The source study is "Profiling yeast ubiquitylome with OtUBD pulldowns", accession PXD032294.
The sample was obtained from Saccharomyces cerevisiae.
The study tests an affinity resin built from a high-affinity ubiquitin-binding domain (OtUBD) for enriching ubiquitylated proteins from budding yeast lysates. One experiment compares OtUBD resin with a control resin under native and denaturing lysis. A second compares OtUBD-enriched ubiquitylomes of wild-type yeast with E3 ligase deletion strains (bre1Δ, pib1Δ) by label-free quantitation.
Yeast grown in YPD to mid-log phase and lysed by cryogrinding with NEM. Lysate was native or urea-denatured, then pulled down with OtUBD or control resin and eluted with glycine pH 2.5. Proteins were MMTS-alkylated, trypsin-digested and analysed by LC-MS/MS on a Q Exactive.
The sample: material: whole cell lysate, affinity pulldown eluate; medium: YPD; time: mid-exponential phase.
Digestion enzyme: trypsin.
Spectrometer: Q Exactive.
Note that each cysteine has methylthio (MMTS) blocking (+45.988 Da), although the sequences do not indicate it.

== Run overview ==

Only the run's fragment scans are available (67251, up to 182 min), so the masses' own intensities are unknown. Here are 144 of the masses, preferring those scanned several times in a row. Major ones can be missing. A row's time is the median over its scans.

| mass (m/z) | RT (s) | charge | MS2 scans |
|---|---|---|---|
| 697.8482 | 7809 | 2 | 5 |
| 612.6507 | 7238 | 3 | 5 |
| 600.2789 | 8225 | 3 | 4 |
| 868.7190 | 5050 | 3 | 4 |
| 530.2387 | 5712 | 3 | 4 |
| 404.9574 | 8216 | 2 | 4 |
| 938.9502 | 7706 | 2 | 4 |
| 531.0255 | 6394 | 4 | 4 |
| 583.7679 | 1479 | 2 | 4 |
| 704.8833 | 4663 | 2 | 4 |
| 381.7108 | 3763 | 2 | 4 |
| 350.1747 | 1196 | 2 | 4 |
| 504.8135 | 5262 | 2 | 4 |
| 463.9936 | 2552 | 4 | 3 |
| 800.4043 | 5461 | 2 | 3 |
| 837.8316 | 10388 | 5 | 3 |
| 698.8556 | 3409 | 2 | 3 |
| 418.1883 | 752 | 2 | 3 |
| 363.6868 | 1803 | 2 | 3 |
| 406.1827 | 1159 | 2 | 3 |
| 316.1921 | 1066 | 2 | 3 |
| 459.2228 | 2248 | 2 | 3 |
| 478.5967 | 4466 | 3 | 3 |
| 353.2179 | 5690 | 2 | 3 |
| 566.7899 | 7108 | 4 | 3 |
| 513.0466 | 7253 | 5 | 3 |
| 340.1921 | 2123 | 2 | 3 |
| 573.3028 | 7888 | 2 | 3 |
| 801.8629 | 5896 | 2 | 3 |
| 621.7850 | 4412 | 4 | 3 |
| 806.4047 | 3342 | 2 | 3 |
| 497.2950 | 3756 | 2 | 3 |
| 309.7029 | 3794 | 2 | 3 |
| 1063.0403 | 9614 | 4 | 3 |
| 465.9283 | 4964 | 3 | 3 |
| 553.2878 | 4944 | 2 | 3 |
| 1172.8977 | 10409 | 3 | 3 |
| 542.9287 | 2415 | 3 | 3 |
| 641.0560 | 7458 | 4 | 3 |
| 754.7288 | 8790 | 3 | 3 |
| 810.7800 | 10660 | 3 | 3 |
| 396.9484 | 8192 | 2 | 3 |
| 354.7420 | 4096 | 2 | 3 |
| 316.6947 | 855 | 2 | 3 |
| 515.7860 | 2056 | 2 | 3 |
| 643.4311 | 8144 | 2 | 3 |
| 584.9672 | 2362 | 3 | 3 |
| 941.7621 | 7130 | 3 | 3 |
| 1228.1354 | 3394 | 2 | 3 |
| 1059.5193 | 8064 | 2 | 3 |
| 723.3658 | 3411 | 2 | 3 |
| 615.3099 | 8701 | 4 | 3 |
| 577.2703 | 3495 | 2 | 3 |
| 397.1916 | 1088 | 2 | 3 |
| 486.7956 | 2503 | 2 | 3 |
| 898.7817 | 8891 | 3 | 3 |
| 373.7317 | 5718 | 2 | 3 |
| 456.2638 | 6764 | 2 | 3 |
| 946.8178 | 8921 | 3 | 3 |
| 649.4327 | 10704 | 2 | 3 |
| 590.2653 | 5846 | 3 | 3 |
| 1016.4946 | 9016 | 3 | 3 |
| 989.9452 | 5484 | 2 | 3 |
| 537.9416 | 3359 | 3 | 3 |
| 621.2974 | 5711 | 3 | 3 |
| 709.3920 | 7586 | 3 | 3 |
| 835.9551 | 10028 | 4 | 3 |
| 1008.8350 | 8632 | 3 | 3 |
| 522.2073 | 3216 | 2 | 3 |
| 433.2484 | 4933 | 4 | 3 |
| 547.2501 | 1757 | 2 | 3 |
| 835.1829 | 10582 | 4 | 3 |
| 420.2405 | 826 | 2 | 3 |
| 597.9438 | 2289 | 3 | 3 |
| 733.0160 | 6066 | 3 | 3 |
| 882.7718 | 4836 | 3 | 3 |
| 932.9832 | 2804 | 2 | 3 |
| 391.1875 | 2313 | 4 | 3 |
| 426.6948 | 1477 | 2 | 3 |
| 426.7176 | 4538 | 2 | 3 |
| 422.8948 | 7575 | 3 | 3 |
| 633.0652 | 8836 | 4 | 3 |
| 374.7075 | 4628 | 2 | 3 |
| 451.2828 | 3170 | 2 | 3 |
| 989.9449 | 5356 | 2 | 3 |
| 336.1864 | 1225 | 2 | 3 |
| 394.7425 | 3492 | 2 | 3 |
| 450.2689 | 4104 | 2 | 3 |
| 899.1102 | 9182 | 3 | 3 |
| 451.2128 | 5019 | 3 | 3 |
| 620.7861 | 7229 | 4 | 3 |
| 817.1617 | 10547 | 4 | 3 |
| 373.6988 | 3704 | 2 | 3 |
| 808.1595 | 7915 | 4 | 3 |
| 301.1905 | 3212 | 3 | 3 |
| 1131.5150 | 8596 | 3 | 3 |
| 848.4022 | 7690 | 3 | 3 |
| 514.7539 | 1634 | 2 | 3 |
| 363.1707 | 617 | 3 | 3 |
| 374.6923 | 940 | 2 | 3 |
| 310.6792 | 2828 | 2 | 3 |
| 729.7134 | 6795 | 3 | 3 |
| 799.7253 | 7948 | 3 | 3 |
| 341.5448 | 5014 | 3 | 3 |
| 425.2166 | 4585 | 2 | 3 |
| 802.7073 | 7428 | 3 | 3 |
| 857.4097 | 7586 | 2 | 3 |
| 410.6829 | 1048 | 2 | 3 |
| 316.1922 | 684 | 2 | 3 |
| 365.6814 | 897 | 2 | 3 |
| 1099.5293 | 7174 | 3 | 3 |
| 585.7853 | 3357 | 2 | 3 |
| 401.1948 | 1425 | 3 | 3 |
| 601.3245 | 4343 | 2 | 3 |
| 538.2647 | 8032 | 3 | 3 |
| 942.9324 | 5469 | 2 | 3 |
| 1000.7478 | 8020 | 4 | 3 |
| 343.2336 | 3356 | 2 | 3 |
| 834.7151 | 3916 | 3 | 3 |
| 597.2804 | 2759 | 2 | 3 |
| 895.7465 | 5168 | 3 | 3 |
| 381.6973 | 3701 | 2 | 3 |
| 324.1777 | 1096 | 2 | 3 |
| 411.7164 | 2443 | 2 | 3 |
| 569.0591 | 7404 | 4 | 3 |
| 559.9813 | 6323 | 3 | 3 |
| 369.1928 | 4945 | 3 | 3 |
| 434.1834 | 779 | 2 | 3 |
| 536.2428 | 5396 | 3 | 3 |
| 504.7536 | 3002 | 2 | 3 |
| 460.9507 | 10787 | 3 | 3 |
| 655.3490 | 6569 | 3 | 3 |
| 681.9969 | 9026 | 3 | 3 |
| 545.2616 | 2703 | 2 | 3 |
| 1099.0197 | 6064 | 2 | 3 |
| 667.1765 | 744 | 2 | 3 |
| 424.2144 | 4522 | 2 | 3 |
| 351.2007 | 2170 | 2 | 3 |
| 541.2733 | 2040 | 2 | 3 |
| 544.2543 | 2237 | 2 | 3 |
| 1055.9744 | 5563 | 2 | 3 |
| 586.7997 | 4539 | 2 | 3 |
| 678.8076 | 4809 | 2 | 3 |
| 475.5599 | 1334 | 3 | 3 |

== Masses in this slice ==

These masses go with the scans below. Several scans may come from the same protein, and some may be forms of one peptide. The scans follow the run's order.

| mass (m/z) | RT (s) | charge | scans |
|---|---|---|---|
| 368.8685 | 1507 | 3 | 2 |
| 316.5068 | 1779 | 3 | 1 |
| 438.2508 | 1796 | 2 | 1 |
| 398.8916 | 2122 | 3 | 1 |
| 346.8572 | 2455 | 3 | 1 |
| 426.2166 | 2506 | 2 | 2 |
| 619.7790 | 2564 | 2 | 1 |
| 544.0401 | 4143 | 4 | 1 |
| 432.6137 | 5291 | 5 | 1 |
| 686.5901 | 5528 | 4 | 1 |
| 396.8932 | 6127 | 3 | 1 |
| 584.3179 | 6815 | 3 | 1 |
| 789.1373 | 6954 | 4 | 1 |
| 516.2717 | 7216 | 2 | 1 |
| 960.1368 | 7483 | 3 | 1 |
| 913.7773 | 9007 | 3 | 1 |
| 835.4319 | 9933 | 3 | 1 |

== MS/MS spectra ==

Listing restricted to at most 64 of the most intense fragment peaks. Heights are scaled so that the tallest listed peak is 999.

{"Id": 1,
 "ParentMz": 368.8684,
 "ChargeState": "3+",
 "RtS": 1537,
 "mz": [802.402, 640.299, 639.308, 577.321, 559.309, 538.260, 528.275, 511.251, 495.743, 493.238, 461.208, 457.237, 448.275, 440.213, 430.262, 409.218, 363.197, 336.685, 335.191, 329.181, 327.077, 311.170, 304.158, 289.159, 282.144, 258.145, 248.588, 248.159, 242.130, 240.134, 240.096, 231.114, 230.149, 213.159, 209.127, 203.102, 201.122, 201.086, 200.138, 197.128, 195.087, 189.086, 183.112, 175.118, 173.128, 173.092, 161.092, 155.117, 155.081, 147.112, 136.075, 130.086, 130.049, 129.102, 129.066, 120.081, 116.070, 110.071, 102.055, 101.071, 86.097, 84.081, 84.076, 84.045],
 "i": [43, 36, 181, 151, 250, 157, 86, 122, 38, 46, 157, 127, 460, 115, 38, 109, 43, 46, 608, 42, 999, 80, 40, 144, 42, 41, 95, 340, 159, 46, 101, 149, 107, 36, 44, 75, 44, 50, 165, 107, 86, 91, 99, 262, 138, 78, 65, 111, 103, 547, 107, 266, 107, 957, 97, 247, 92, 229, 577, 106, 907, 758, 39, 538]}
Peak identities:
- y1, 147.11
- y2, 248.16
- y3, 335.19
- y4, 448.28
- y5, 577.32
- y5++, 289.16
- b2, 200.14
- b3, 329.18
- b4, 457.24
- b5, 528.28
- y1-H2O, 129.10
- y1-NH3, 130.09
- y2-H2O, 230.15
- y2-NH3++, 116.07
- y4-H2O, 430.26
- y5-H2O, 559.31
- b2-NH3, 183.11
- b3-H2O, 311.17
- b4-NH3, 440.21
- b5-NH3, 511.25
- b6-H2O, 639.31
- int(ST-CO), 161.09
- int(AE-CO), 173.09
- int(LS-CO), 173.13
- int(ST), 189.09
- int(AE), 201.09
- int(LS), 201.12
- int(KE-H2O), 240.13
- int(KE), 258.15
- imm(E-H2O), 84.05
- imm(K-NH3), 84.08
- imm(L/I), 86.10
- imm(Q), 101.07
- imm(E), 102.06
Best candidate: AKEQAELSTK (99%)
From: Eisosome protein 1 (EIS1, Q05050)

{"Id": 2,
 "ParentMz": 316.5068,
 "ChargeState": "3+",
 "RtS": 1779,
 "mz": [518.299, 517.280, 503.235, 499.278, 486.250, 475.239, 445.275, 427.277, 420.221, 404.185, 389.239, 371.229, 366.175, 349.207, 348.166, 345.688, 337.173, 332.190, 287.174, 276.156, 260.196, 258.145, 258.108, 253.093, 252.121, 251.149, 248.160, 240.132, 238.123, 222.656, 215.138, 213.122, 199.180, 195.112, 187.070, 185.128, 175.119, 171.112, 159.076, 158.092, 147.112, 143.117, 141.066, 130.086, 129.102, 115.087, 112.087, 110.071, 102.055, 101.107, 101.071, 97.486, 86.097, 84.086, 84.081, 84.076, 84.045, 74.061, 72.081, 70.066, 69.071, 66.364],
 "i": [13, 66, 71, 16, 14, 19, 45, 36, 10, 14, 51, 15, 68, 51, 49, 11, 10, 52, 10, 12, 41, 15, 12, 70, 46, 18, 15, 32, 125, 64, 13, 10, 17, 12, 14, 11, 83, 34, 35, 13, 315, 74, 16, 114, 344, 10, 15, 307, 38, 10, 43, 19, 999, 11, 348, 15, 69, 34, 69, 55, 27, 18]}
Peak identities:
- y1, 147.11
- y1++, 74.06
- y3, 332.19
- y4, 445.28
- b2, 253.09
- b3, 366.18
- b4, 503.24
- b4++, 252.12
- b6++, 337.17
- y1-H2O, 129.10
- y1-NH3, 130.09
- y2-NH3, 258.15
- b3-H2O, 348.17
- a4, 475.24
- int(LG-CO), 143.12
- int(LG), 171.11
- int(LH), 251.15
- imm(Q-NH3), 84.05
- imm(K-NH3), 84.08
- imm(L/I), 86.10
- imm(Q), 101.07
- imm(K), 101.11
- imm(H), 110.07
Best candidate: HDLHLGQK (99%)
From: Transposon Ty1-JR2 Gag-Pol polyprotein (TY1B-JR2, P47100) (or a close relative)

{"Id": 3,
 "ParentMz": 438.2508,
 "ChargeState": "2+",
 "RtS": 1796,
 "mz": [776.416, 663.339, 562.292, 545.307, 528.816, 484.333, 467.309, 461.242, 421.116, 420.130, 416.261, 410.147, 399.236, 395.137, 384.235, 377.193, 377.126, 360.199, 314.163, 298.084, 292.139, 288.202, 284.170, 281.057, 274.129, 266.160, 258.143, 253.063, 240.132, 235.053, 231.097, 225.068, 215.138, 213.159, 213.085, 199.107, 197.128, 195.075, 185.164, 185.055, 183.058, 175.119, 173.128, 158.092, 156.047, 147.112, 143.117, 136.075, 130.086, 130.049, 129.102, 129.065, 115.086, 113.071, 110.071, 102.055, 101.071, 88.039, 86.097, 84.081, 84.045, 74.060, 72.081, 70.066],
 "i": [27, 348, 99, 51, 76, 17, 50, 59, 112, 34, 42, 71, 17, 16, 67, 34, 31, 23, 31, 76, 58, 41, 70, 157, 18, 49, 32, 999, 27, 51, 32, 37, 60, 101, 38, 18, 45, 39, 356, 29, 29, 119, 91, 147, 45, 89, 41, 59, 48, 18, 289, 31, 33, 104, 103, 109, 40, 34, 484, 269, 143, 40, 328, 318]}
Peak identities:
- y1, 175.12
- y3, 360.20
- y4, 461.24
- y5, 562.29
- y6, 663.34
- y7, 776.42
- b2, 213.16
- y1-NH3, 158.09
- a2, 185.16
- imm(V), 72.08
- imm(T), 74.06
- imm(L/I), 86.10
Best candidate: VLTTTANR (99%)
From: Eisosome protein 1 (EIS1, Q05050)

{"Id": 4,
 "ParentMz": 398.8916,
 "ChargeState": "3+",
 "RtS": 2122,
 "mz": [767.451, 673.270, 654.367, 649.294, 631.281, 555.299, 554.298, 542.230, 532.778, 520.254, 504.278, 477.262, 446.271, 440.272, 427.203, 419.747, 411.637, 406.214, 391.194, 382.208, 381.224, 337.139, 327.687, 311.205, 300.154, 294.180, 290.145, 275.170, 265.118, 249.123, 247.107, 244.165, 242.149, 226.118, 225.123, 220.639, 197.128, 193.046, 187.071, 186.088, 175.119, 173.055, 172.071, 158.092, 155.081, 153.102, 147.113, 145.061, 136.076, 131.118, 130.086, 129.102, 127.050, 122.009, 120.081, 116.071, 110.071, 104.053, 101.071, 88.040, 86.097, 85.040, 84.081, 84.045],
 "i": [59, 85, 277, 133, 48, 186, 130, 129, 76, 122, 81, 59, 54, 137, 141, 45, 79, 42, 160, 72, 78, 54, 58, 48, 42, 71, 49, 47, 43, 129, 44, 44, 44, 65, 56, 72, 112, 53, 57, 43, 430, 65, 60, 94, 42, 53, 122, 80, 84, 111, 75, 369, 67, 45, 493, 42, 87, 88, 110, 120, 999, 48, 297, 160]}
Peak identities:
- y1, 175.12
- y3, 440.27
- y3++, 220.64
- y4, 555.30
- y5, 654.37
- y5++, 327.69
- y6, 767.45
- y7++, 419.75
- y8++, 477.26
- b2, 242.15
- y1-NH3, 158.09
- y9-NH3++, 532.78
- b2-NH3, 225.12
- int(DAI), 300.15
- imm(Q-NH3), 84.05
- imm(K-NH3), 84.08
- imm(L/I), 86.10
- imm(D), 88.04
- imm(Q), 101.07
- imm(H), 110.07
Best candidate: LQDAIVDHKR (99%)
From: Eisosome protein 1 (EIS1, Q05050)

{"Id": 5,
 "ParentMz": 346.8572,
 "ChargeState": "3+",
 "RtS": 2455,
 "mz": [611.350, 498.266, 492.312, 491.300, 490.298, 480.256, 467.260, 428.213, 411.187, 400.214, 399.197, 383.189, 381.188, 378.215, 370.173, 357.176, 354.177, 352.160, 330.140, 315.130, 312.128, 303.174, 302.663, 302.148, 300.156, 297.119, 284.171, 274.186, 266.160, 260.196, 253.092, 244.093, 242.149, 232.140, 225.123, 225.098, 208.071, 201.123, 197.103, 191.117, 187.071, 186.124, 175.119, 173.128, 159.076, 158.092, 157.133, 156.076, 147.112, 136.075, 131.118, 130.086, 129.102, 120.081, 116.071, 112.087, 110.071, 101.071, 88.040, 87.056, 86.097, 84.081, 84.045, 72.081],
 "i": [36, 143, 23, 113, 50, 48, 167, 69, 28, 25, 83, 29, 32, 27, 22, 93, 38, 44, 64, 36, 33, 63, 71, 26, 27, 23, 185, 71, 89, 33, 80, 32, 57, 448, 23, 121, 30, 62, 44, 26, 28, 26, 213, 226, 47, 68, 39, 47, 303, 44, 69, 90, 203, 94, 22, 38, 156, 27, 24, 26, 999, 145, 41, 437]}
Against scan 4, the neutral mass is about 156.10 Da lighter. Shared peaks include that scan's b2. Moved by the same mass: that scan's y3 to 284.17 (y2 here), y4 to 399.20 (y3 here), y5 to 498.27 (y4 here), y6 to 611.35 (y5 here).
Peak identities:
- y1, 147.11
- y2, 284.17
- y3, 399.20
- y4, 498.27
- y5, 611.35
- b2, 242.15
- b3, 357.18
- b4, 428.21
- y1-H2O, 129.10
- y1-NH3, 130.09
- y2-H2O, 266.16
- y3-H2O, 381.19
- y4-H2O, 480.26
- b2-NH3, 225.12
- b4-NH3, 411.19
- int(DA-CO), 159.08
- int(DA), 187.07
- int(DH-CO), 225.10
- int(QD), 244.09
- int(DH), 253.09
- int(DAI), 300.16
- int(QDA), 315.13
- int(VDH), 352.16
- imm(V), 72.08
- imm(Q-NH3), 84.05
- imm(K-NH3), 84.08
- imm(L/I), 86.10
- imm(D), 88.04
- imm(Q), 101.07
- imm(H), 110.07
Best candidate: LQDAIVDHK (99%)
From: Eisosome protein 1 (EIS1, Q05050)

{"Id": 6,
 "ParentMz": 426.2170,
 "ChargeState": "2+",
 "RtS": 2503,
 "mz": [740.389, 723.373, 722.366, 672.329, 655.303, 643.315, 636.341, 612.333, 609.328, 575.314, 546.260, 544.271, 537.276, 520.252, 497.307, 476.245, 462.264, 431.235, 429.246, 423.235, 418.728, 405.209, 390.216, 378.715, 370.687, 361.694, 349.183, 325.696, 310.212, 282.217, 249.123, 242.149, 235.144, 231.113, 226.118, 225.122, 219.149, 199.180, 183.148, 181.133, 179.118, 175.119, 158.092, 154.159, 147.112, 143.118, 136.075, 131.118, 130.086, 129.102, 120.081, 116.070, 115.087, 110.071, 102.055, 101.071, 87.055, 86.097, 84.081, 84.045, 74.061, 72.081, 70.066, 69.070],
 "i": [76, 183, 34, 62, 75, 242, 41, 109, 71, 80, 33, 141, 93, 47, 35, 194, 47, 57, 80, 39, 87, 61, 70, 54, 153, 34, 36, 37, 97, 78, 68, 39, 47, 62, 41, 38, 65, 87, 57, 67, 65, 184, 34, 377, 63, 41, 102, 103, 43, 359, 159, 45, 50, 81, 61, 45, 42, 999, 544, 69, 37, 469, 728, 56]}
Peak identities:
- y1, 175.12
- y3, 405.21
- y4, 476.25
- y5, 575.31
- y6++, 361.69
- y1-NH3, 158.09
- a1, 102.06
- a2, 249.12
- imm(V), 72.08
- imm(T), 74.06
- imm(E-H2O), 84.05
- imm(F), 120.08
Best candidate: EFVATER (99%)
From: Cell division control protein 24 (CDC24, P11433)
Another precursor seems to contribute: ESVNTFR (2+, m/z 426.71): y3 423.24, y4 537.28, y5 636.34, y6 723.37

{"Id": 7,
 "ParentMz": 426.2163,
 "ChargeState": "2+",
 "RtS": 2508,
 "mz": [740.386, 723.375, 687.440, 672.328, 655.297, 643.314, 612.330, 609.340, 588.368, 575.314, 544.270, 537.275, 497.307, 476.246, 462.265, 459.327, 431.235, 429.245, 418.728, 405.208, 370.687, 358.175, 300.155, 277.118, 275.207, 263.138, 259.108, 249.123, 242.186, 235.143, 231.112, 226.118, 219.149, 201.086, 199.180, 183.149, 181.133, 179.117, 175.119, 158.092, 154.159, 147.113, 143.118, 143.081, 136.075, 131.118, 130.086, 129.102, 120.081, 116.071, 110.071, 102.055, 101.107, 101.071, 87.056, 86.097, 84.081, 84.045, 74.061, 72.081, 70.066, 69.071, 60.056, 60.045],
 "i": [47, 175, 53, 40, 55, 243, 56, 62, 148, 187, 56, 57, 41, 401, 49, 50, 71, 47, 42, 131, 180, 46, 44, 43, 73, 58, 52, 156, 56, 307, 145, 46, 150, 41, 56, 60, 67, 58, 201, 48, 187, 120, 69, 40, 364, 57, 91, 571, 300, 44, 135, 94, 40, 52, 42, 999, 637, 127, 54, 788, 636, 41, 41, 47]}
The same precursor as scan 6 and at about the same time. Recurring here: scan 6's y1, y3, y4 and y5.
Peak identities:
- y1, 175.12
- y3, 405.21
- y4, 476.25
- y5, 575.31
- b2, 277.12
- y1-NH3, 158.09
- b2-H2O, 259.11
- b3-H2O, 358.18
- a1, 102.06
- a2, 249.12
- imm(V), 72.08
- imm(T), 74.06
- imm(E-H2O), 84.05
- imm(F), 120.08
Best candidate: EFVATER (95%)
From: Cell division control protein 24 (CDC24, P11433)

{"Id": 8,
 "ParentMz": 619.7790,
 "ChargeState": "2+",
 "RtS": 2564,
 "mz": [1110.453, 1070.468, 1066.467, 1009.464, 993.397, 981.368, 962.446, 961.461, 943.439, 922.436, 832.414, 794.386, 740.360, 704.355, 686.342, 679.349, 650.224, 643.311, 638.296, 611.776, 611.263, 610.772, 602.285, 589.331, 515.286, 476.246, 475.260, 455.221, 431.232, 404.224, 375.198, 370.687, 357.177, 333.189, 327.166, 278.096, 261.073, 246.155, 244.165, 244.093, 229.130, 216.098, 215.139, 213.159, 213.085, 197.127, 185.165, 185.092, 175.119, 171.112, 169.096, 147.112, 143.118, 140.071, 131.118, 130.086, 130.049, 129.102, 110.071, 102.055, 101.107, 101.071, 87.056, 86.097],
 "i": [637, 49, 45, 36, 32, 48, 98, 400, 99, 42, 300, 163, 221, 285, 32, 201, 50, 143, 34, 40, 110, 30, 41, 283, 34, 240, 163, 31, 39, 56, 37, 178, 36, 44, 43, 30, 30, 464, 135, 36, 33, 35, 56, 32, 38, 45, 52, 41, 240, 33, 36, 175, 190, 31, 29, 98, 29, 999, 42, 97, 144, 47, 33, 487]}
Peak identities:
- y1, 175.12
- y2, 246.16
- y3, 375.20
- y4, 476.25
- y5, 589.33
- y6, 704.36
- y7, 832.41
- y8, 961.46
- y9, 1110.45
- b2, 278.10
- b5, 650.22
- b8, 993.40
- y2-NH3, 229.13
- y6-H2O, 686.34
- y8-H2O, 943.44
- b2-NH3, 261.07
- a1, 101.11
- precursor-H2O++, 610.77
- precursor-NH3++, 611.26
- int(IT-H2O), 197.13
- int(IT), 215.14
- int(QD-CO), 216.10
- int(QD), 244.09
- int(QDI), 357.18
- imm(L/I), 86.10
- imm(Q), 101.07
- imm(E), 102.06
Best candidate: KCEQDITEAR (99%)
From: Eisosome protein 1 (EIS1, Q05050)

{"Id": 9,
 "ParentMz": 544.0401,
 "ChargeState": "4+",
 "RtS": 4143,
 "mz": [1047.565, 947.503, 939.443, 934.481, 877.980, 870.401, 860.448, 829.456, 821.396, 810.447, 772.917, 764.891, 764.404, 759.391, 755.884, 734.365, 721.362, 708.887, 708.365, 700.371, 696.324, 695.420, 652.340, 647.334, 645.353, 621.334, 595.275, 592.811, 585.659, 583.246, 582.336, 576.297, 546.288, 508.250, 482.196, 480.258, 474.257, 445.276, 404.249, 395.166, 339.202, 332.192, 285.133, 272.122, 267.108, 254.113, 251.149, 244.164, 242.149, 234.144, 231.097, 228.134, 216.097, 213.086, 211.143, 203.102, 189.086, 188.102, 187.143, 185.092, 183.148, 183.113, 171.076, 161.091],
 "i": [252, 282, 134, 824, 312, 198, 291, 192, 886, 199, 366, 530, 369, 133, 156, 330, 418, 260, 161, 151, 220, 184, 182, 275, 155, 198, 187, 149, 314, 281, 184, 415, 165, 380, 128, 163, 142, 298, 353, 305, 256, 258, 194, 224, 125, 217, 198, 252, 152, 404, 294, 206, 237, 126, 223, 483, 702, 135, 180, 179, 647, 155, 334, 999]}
Peak identities:
- y3, 332.19
- y4, 445.28
- y5, 582.34
- y6, 695.42
- y7, 810.45
- y8, 947.50
- y8++, 474.26
- y11++, 652.34
- y12++, 708.89
- y13++, 772.92
- y14++, 829.46
- y15++, 877.98
- y15+++, 585.66
- b2, 189.09
- y12-NH3++, 700.37
- y13-NH3++, 764.40
- b2-H2O, 171.08
- b3-H2O, 272.12
- a2, 161.09
- int(PIQ), 339.20
Best candidate: STTEPIQLNNKHDLHLGQK (99%)
From: Transposon Ty1-JR2 Gag-Pol polyprotein (TY1B-JR2, P47100) (or a close relative)

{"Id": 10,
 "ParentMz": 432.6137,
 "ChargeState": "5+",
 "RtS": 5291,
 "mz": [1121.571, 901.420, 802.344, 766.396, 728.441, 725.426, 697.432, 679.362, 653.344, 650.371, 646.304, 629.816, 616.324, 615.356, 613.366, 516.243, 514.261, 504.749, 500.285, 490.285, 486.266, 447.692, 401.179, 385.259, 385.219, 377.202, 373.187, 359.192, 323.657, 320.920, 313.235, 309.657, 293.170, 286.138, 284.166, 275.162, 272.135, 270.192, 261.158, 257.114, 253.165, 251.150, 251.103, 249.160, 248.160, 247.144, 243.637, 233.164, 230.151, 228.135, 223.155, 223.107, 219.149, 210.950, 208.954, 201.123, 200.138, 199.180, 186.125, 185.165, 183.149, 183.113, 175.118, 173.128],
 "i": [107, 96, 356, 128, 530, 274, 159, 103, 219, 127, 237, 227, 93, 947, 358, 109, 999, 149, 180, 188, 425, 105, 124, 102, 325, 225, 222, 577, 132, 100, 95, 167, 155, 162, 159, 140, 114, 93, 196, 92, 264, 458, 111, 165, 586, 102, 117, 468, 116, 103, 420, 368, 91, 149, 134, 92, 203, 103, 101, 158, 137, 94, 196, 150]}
Peak identities:
- y2, 248.16
- y3, 377.20
- y4, 490.29
- y5, 653.34
- y6, 802.34
- y7, 901.42
- y13+++, 516.24
- b2, 270.19
- b3, 385.22
- b4, 514.26
- b9++, 504.75
- b10, 1121.57
- b11++, 629.82
- b12++, 679.36
- y2-H2O, 230.15
- y3-H2O, 359.19
- b2-NH3, 253.17
- a4, 486.27
- int(RDE), 401.18
Best candidate: LRDEVSGNHLHVCYIETK (99%)
From: Transposon Ty1-JR2 Gag-Pol polyprotein (TY1B-JR2, P47100) (or a close relative)

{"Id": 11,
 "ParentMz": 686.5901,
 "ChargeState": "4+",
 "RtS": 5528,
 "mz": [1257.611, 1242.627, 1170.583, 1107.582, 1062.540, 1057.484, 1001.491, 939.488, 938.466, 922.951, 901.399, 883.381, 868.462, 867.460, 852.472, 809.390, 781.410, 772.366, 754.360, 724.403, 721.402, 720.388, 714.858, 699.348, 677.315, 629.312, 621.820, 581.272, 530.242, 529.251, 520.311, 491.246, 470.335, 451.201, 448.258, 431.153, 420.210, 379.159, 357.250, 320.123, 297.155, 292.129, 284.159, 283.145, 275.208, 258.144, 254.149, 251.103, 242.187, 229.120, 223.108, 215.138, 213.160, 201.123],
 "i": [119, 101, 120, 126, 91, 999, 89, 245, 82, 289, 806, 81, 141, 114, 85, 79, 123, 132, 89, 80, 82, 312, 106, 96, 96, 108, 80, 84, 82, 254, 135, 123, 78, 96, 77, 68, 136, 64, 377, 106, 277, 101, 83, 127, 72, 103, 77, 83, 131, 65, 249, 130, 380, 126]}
Peak identities:
- y4, 420.21
- y5, 491.25
- y7, 699.35
- y9, 901.40
- y9++, 451.20
- y11, 1057.48
- y11++, 529.25
- y12, 1170.58
- y13, 1257.61
- y13++, 629.31
- y15++, 754.36
- b2, 242.19
- b6, 724.40
- b7, 852.47
- b8, 939.49
- b10, 1107.58
- y9-H2O, 883.38
- y16-H2O++, 809.39
- int(SI), 201.12
- int(SY-CO), 223.11
- int(SY), 251.10
- int(SIG), 258.14
- int(YQ), 292.13
- int(PAQ), 297.16
- int(YQS), 379.16
- int(KYGV), 448.26
Best candidate: LKYGVYQSPAQSYSIGVSDAHAASDK via the M+1 peak (98%)
From: Eisosome protein 1 (EIS1, Q05050)

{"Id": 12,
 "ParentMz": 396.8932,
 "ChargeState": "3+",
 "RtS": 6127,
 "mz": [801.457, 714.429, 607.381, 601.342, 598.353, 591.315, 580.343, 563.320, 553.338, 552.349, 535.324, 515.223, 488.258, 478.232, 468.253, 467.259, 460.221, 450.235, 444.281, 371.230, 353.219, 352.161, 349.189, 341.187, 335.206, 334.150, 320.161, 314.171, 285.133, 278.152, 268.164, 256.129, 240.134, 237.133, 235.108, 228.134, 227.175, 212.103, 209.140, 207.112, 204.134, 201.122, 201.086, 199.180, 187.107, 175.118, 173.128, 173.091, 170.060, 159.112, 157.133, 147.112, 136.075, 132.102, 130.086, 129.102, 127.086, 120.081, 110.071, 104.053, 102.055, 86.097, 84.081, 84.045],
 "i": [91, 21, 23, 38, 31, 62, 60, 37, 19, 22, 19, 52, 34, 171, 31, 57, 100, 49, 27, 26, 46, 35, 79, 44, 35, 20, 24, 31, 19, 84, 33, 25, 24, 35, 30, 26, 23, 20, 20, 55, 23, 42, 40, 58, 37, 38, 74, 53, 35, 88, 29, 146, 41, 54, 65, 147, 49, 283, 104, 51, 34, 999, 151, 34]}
Peak identities:
- y1, 147.11
- y2, 278.15
- y3, 349.19
- y4, 478.23
- y5, 591.32
- b3, 371.23
- b5, 598.35
- y1-H2O, 129.10
- y1-NH3, 130.09
- y4-H2O, 460.22
- b2-H2O, 240.13
- b3-H2O, 353.22
- b4-H2O, 467.26
- b5-H2O, 580.34
- a1, 102.06
- int(EA-CO), 173.09
- int(LL-CO), 199.18
- int(EA), 201.09
- int(LL), 227.18
- int(LN), 228.13
- int(LEA), 314.17
- imm(E-H2O), 84.05
- imm(K-NH3), 84.08
- imm(L/I), 86.10
- imm(M), 104.05
Best candidate: EKLNLLEAMK (99%)
From: Eisosome protein 1 (EIS1, Q05050)

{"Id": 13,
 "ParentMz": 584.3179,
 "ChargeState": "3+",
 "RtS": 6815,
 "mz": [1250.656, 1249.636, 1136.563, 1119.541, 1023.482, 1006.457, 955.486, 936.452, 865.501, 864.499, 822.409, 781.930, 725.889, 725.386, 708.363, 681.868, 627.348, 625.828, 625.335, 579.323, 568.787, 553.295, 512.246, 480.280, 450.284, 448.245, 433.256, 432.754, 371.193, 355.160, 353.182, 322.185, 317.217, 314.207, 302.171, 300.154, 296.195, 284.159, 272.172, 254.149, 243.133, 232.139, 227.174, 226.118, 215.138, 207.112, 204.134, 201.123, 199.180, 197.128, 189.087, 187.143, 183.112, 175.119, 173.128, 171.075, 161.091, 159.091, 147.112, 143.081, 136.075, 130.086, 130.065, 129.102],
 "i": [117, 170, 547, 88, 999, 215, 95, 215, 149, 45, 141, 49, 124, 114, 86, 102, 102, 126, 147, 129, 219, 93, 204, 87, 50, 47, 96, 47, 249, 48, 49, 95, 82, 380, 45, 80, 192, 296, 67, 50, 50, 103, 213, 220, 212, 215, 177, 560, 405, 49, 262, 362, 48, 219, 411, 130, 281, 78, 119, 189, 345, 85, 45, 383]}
Peak identities:
- y1, 175.12
- y2, 322.19
- y3, 450.28
- y4, 579.32
- y5, 708.36
- y6, 822.41
- y7, 936.45
- y8, 1023.48
- y8++, 512.25
- y9, 1136.56
- y9++, 568.79
- y10, 1249.64
- y10++, 625.34
- y11++, 681.87
- y12++, 725.39
- y13++, 781.93
- b2, 189.09
- b3, 302.17
- y3-NH3, 433.26
- y8-NH3, 1006.46
- y9-NH3, 1119.54
- b2-H2O, 171.08
- b3-H2O, 284.16
- b4-H2O, 371.19
- a2, 161.09
- int(IS-CO), 173.13
- int(IS-H2O), 183.11
- int(TI-CO), 187.14
- int(TI-H2O), 197.13
- int(II-CO), 199.18
- int(IS), 201.12
- int(TI), 215.14
- int(II), 227.17
- int(ISI-H2O), 296.20
- int(ISI), 314.21
- y12++ M+1, 725.89
Best candidate: STISIIISNNEEKFR (99%)
From: Transposon Ty1-JR2 Gag-Pol polyprotein (TY1B-JR2, P47100) (or a close relative)

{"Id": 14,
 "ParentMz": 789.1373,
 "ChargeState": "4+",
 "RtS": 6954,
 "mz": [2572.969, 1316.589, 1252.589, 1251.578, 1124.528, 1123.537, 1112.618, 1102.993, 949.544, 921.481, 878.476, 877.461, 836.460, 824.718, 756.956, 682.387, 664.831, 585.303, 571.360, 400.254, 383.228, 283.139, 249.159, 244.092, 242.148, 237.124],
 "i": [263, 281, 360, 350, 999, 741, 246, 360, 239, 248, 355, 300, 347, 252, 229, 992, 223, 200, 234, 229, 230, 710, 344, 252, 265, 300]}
Peak identities:
- y4, 585.30
- y17++, 1102.99
- y20+++, 824.72
- b4, 400.25
- b5++, 249.16
- b7, 682.39
- b9, 836.46
- b10, 949.54
- y10-CH4SO, 1251.58
- b4-NH3, 383.23
- int(PGQ), 283.14
- y10-CH4SO M+1, 1252.59
Best candidate: KLSAPGQPGLYIDQQELELEEDDYKM[Oxidation]K (90%)
From: Transposon Ty1-JR2 Gag-Pol polyprotein (TY1B-JR2, P47100) (or a close relative)

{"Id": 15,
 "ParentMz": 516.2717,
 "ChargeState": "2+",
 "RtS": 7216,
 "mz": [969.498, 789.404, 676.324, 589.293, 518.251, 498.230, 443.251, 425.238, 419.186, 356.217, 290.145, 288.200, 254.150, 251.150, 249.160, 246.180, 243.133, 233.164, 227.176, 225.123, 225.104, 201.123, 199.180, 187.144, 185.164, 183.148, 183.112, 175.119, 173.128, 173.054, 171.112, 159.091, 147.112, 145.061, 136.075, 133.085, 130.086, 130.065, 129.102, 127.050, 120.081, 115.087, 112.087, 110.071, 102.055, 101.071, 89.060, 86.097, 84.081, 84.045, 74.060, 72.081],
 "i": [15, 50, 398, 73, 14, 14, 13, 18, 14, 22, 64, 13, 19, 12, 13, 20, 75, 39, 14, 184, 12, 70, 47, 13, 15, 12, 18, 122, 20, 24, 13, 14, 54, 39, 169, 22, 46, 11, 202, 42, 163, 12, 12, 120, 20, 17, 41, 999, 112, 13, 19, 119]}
Peak identities:
- y1, 175.12
- y2, 290.15
- y3, 419.19
- y4, 518.25
- y5, 589.29
- y6, 676.32
- y7, 789.40
- b2, 243.13
- b3, 356.22
- b4, 443.25
- b2-H2O, 225.12
- b4-H2O, 425.24
- a1, 102.06
- int(AV), 171.11
- int(IS-CO), 173.13
- int(IS-H2O), 183.11
- int(LI-CO), 199.18
- int(IS), 201.12
- int(LI), 227.18
- imm(V), 72.08
- imm(E-H2O), 84.05
- imm(L/I), 86.10
- imm(R-NH3), 112.09
Best candidate: [Acetyl]-SLISAVEDR (99%)
From: Eisosome protein 1 (EIS1, Q05050)

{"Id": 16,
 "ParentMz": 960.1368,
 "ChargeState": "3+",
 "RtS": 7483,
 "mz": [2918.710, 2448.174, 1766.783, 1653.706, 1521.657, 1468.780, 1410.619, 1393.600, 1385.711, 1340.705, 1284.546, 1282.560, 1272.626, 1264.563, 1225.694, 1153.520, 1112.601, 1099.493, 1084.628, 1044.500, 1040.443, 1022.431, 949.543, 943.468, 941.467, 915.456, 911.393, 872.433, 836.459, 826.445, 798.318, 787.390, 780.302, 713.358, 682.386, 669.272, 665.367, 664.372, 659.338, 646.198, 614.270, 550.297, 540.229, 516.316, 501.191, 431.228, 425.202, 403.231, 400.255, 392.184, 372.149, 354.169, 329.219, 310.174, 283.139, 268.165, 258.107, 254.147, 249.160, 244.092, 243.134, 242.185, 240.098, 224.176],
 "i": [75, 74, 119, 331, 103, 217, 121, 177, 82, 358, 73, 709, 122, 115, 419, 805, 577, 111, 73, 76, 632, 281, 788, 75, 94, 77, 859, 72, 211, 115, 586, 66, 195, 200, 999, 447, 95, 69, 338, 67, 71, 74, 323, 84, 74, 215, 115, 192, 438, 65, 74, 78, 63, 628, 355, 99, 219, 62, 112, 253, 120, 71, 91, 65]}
Against scan 14, the neutral mass is about 275.13 Da lighter. Recurring here: scan 14's b4, b5++, b7, b9 and b10. Shifted by that mass: scan 14's y4 to 310.17 (y2 here).
Peak identities:
- y2, 310.17
- y3, 425.20
- y4, 540.23
- y5, 669.27
- y6, 798.32
- y7, 911.39
- y8, 1040.44
- y9, 1153.52
- y10, 1282.56
- y11, 1410.62
- y13, 1653.71
- y14, 1766.78
- b2, 242.19
- b3, 329.22
- b4, 400.26
- b5++, 249.16
- b7, 682.39
- b9, 836.46
- b10, 949.54
- b11, 1112.60
- b12, 1225.69
- b13, 1340.71
- b14, 1468.78
- y6-H2O, 780.30
- y8-H2O, 1022.43
- y10-H2O, 1264.56
- y11-NH3, 1393.60
- y12-NH3, 1521.66
- b2-H2O, 224.18
- b7-H2O, 664.37
- b7-NH3, 665.37
- int(QE-H2O), 240.10
- int(EL), 243.13
- int(DQ), 244.09
- int(QE), 258.11
- int(PGL), 268.17
- int(PGQ), 283.14
- int(DQQ), 372.15
- int(PGLY), 431.23
- int(DQQE), 501.19
- int(PGQPGL), 550.30
- int(PGLYID), 659.34
Best candidate: KLSAPGQPGLYIDQQELELEEDDYK (99%)
From: Transposon Ty1-JR2 Gag-Pol polyprotein (TY1B-JR2, P47100) (or a close relative)

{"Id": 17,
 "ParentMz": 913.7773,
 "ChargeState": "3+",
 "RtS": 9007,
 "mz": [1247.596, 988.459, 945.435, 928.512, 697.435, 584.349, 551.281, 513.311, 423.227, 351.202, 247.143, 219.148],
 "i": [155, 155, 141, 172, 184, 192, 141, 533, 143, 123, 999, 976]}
Peak identities:
- y3, 423.23
- y16++, 988.46
- b2, 247.14
- a2, 219.15
Best candidate: VFISTTNSSSEPEREFEVYLFEK via the M+1 peak (55%); anything else (45%)
From: Cell division control protein 24 (CDC24, P11433), if the peptide is right

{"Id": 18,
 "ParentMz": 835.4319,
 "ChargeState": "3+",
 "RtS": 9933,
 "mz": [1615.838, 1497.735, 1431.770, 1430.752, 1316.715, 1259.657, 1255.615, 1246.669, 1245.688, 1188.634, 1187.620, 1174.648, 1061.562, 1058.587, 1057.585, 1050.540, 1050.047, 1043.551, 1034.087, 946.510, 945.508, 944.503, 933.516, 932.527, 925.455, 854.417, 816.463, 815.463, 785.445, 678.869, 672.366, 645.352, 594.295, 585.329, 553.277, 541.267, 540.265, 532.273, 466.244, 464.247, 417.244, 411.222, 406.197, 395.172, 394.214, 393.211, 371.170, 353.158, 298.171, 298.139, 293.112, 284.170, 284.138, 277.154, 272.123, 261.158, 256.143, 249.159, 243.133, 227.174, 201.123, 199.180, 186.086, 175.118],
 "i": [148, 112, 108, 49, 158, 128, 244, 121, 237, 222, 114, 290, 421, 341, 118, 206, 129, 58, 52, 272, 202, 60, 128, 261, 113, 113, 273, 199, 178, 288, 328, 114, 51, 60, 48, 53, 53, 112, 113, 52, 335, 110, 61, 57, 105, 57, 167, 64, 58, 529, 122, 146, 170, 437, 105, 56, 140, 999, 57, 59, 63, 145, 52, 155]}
Peak identities:
- y2, 284.17
- y5, 585.33
- y6, 672.37
- y7, 785.45
- y8, 932.53
- y9, 1061.56
- y10, 1174.65
- y11, 1245.69
- y12, 1316.72
- y13, 1430.75
- y15, 1615.84
- y19++, 1050.05
- b2, 277.15
- b3, 406.20
- y9-H2O, 1043.55
- a2, 249.16
- int(PWS-H2O), 353.16
- int(PWS), 371.17
- y19++ M+1, 1050.54
Best candidate: LYEPWSIGQNAAIEFLSSTLHK (99%)
From: Cell division control protein 24 (CDC24, P11433)

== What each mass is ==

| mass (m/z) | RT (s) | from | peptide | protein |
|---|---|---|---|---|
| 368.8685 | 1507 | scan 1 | AKEQAELSTK | EIS1 |
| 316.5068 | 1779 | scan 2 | HDLHLGQK | TY1B-JR2 (or a close relative) |
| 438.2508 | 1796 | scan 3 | VLTTTANR | EIS1 |
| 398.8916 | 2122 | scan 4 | LQDAIVDHKR | EIS1 |
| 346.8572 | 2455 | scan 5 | LQDAIVDHK | EIS1 |
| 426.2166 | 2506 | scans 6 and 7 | EFVATER | CDC24 |
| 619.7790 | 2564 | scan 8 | KCEQDITEAR | EIS1 |
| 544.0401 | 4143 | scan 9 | STTEPIQLNNKHDLHLGQK | TY1B-JR2 (or a close relative) |
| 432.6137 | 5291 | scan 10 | LRDEVSGNHLHVCYIETK | TY1B-JR2 (or a close relative) |
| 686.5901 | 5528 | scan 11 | LKYGVYQSPAQSYSIGVSDAHAASDK via the M+1 peak | EIS1 |
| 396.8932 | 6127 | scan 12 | EKLNLLEAMK | EIS1 |
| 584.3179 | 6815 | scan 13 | STISIIISNNEEKFR | TY1B-JR2 (or a close relative) |
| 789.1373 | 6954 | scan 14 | KLSAPGQPGLYIDQQELELEEDDYKM[Oxidation]K | TY1B-JR2 (or a close relative) |
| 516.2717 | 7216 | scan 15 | [Acetyl]-SLISAVEDR | EIS1 |
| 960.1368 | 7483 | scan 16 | KLSAPGQPGLYIDQQELELEEDDYK | TY1B-JR2 (or a close relative) |
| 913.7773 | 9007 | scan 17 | VFISTTNSSSEPEREFEVYLFEK via the M+1 peak (uncertain) | CDC24, if the peptide is right |
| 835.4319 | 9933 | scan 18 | LYEPWSIGQNAAIEFLSSTLHK | CDC24 |

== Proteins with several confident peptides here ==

- Scans 1, 3, 4, 5, 8, 11, 12 and 15: 8 peptides of Eisosome protein 1 (EIS1, Q05050). These scans cover residues 2-10, 65-90, 449-456, 525-534, 572-581, 629-638 and 668-677 of its 843 residues.
- Scans 2, 9, 10, 13, 14 and 16: 6 peptides of Transposon Ty1-JR2 Gag-Pol polyprotein (TY1B-JR2, P47100). These scans cover residues 420-438, 1506-1532, 1688-1702 and 1713-1730 of its 1755 residues. Each could also come from a close relative.
- Scans 6, 7 and 18: 2 peptides of Cell division control protein 24 (CDC24, P11433). These scans cover residues 285-291 and 365-386 of its 854 residues. Scan 17 may belong here too.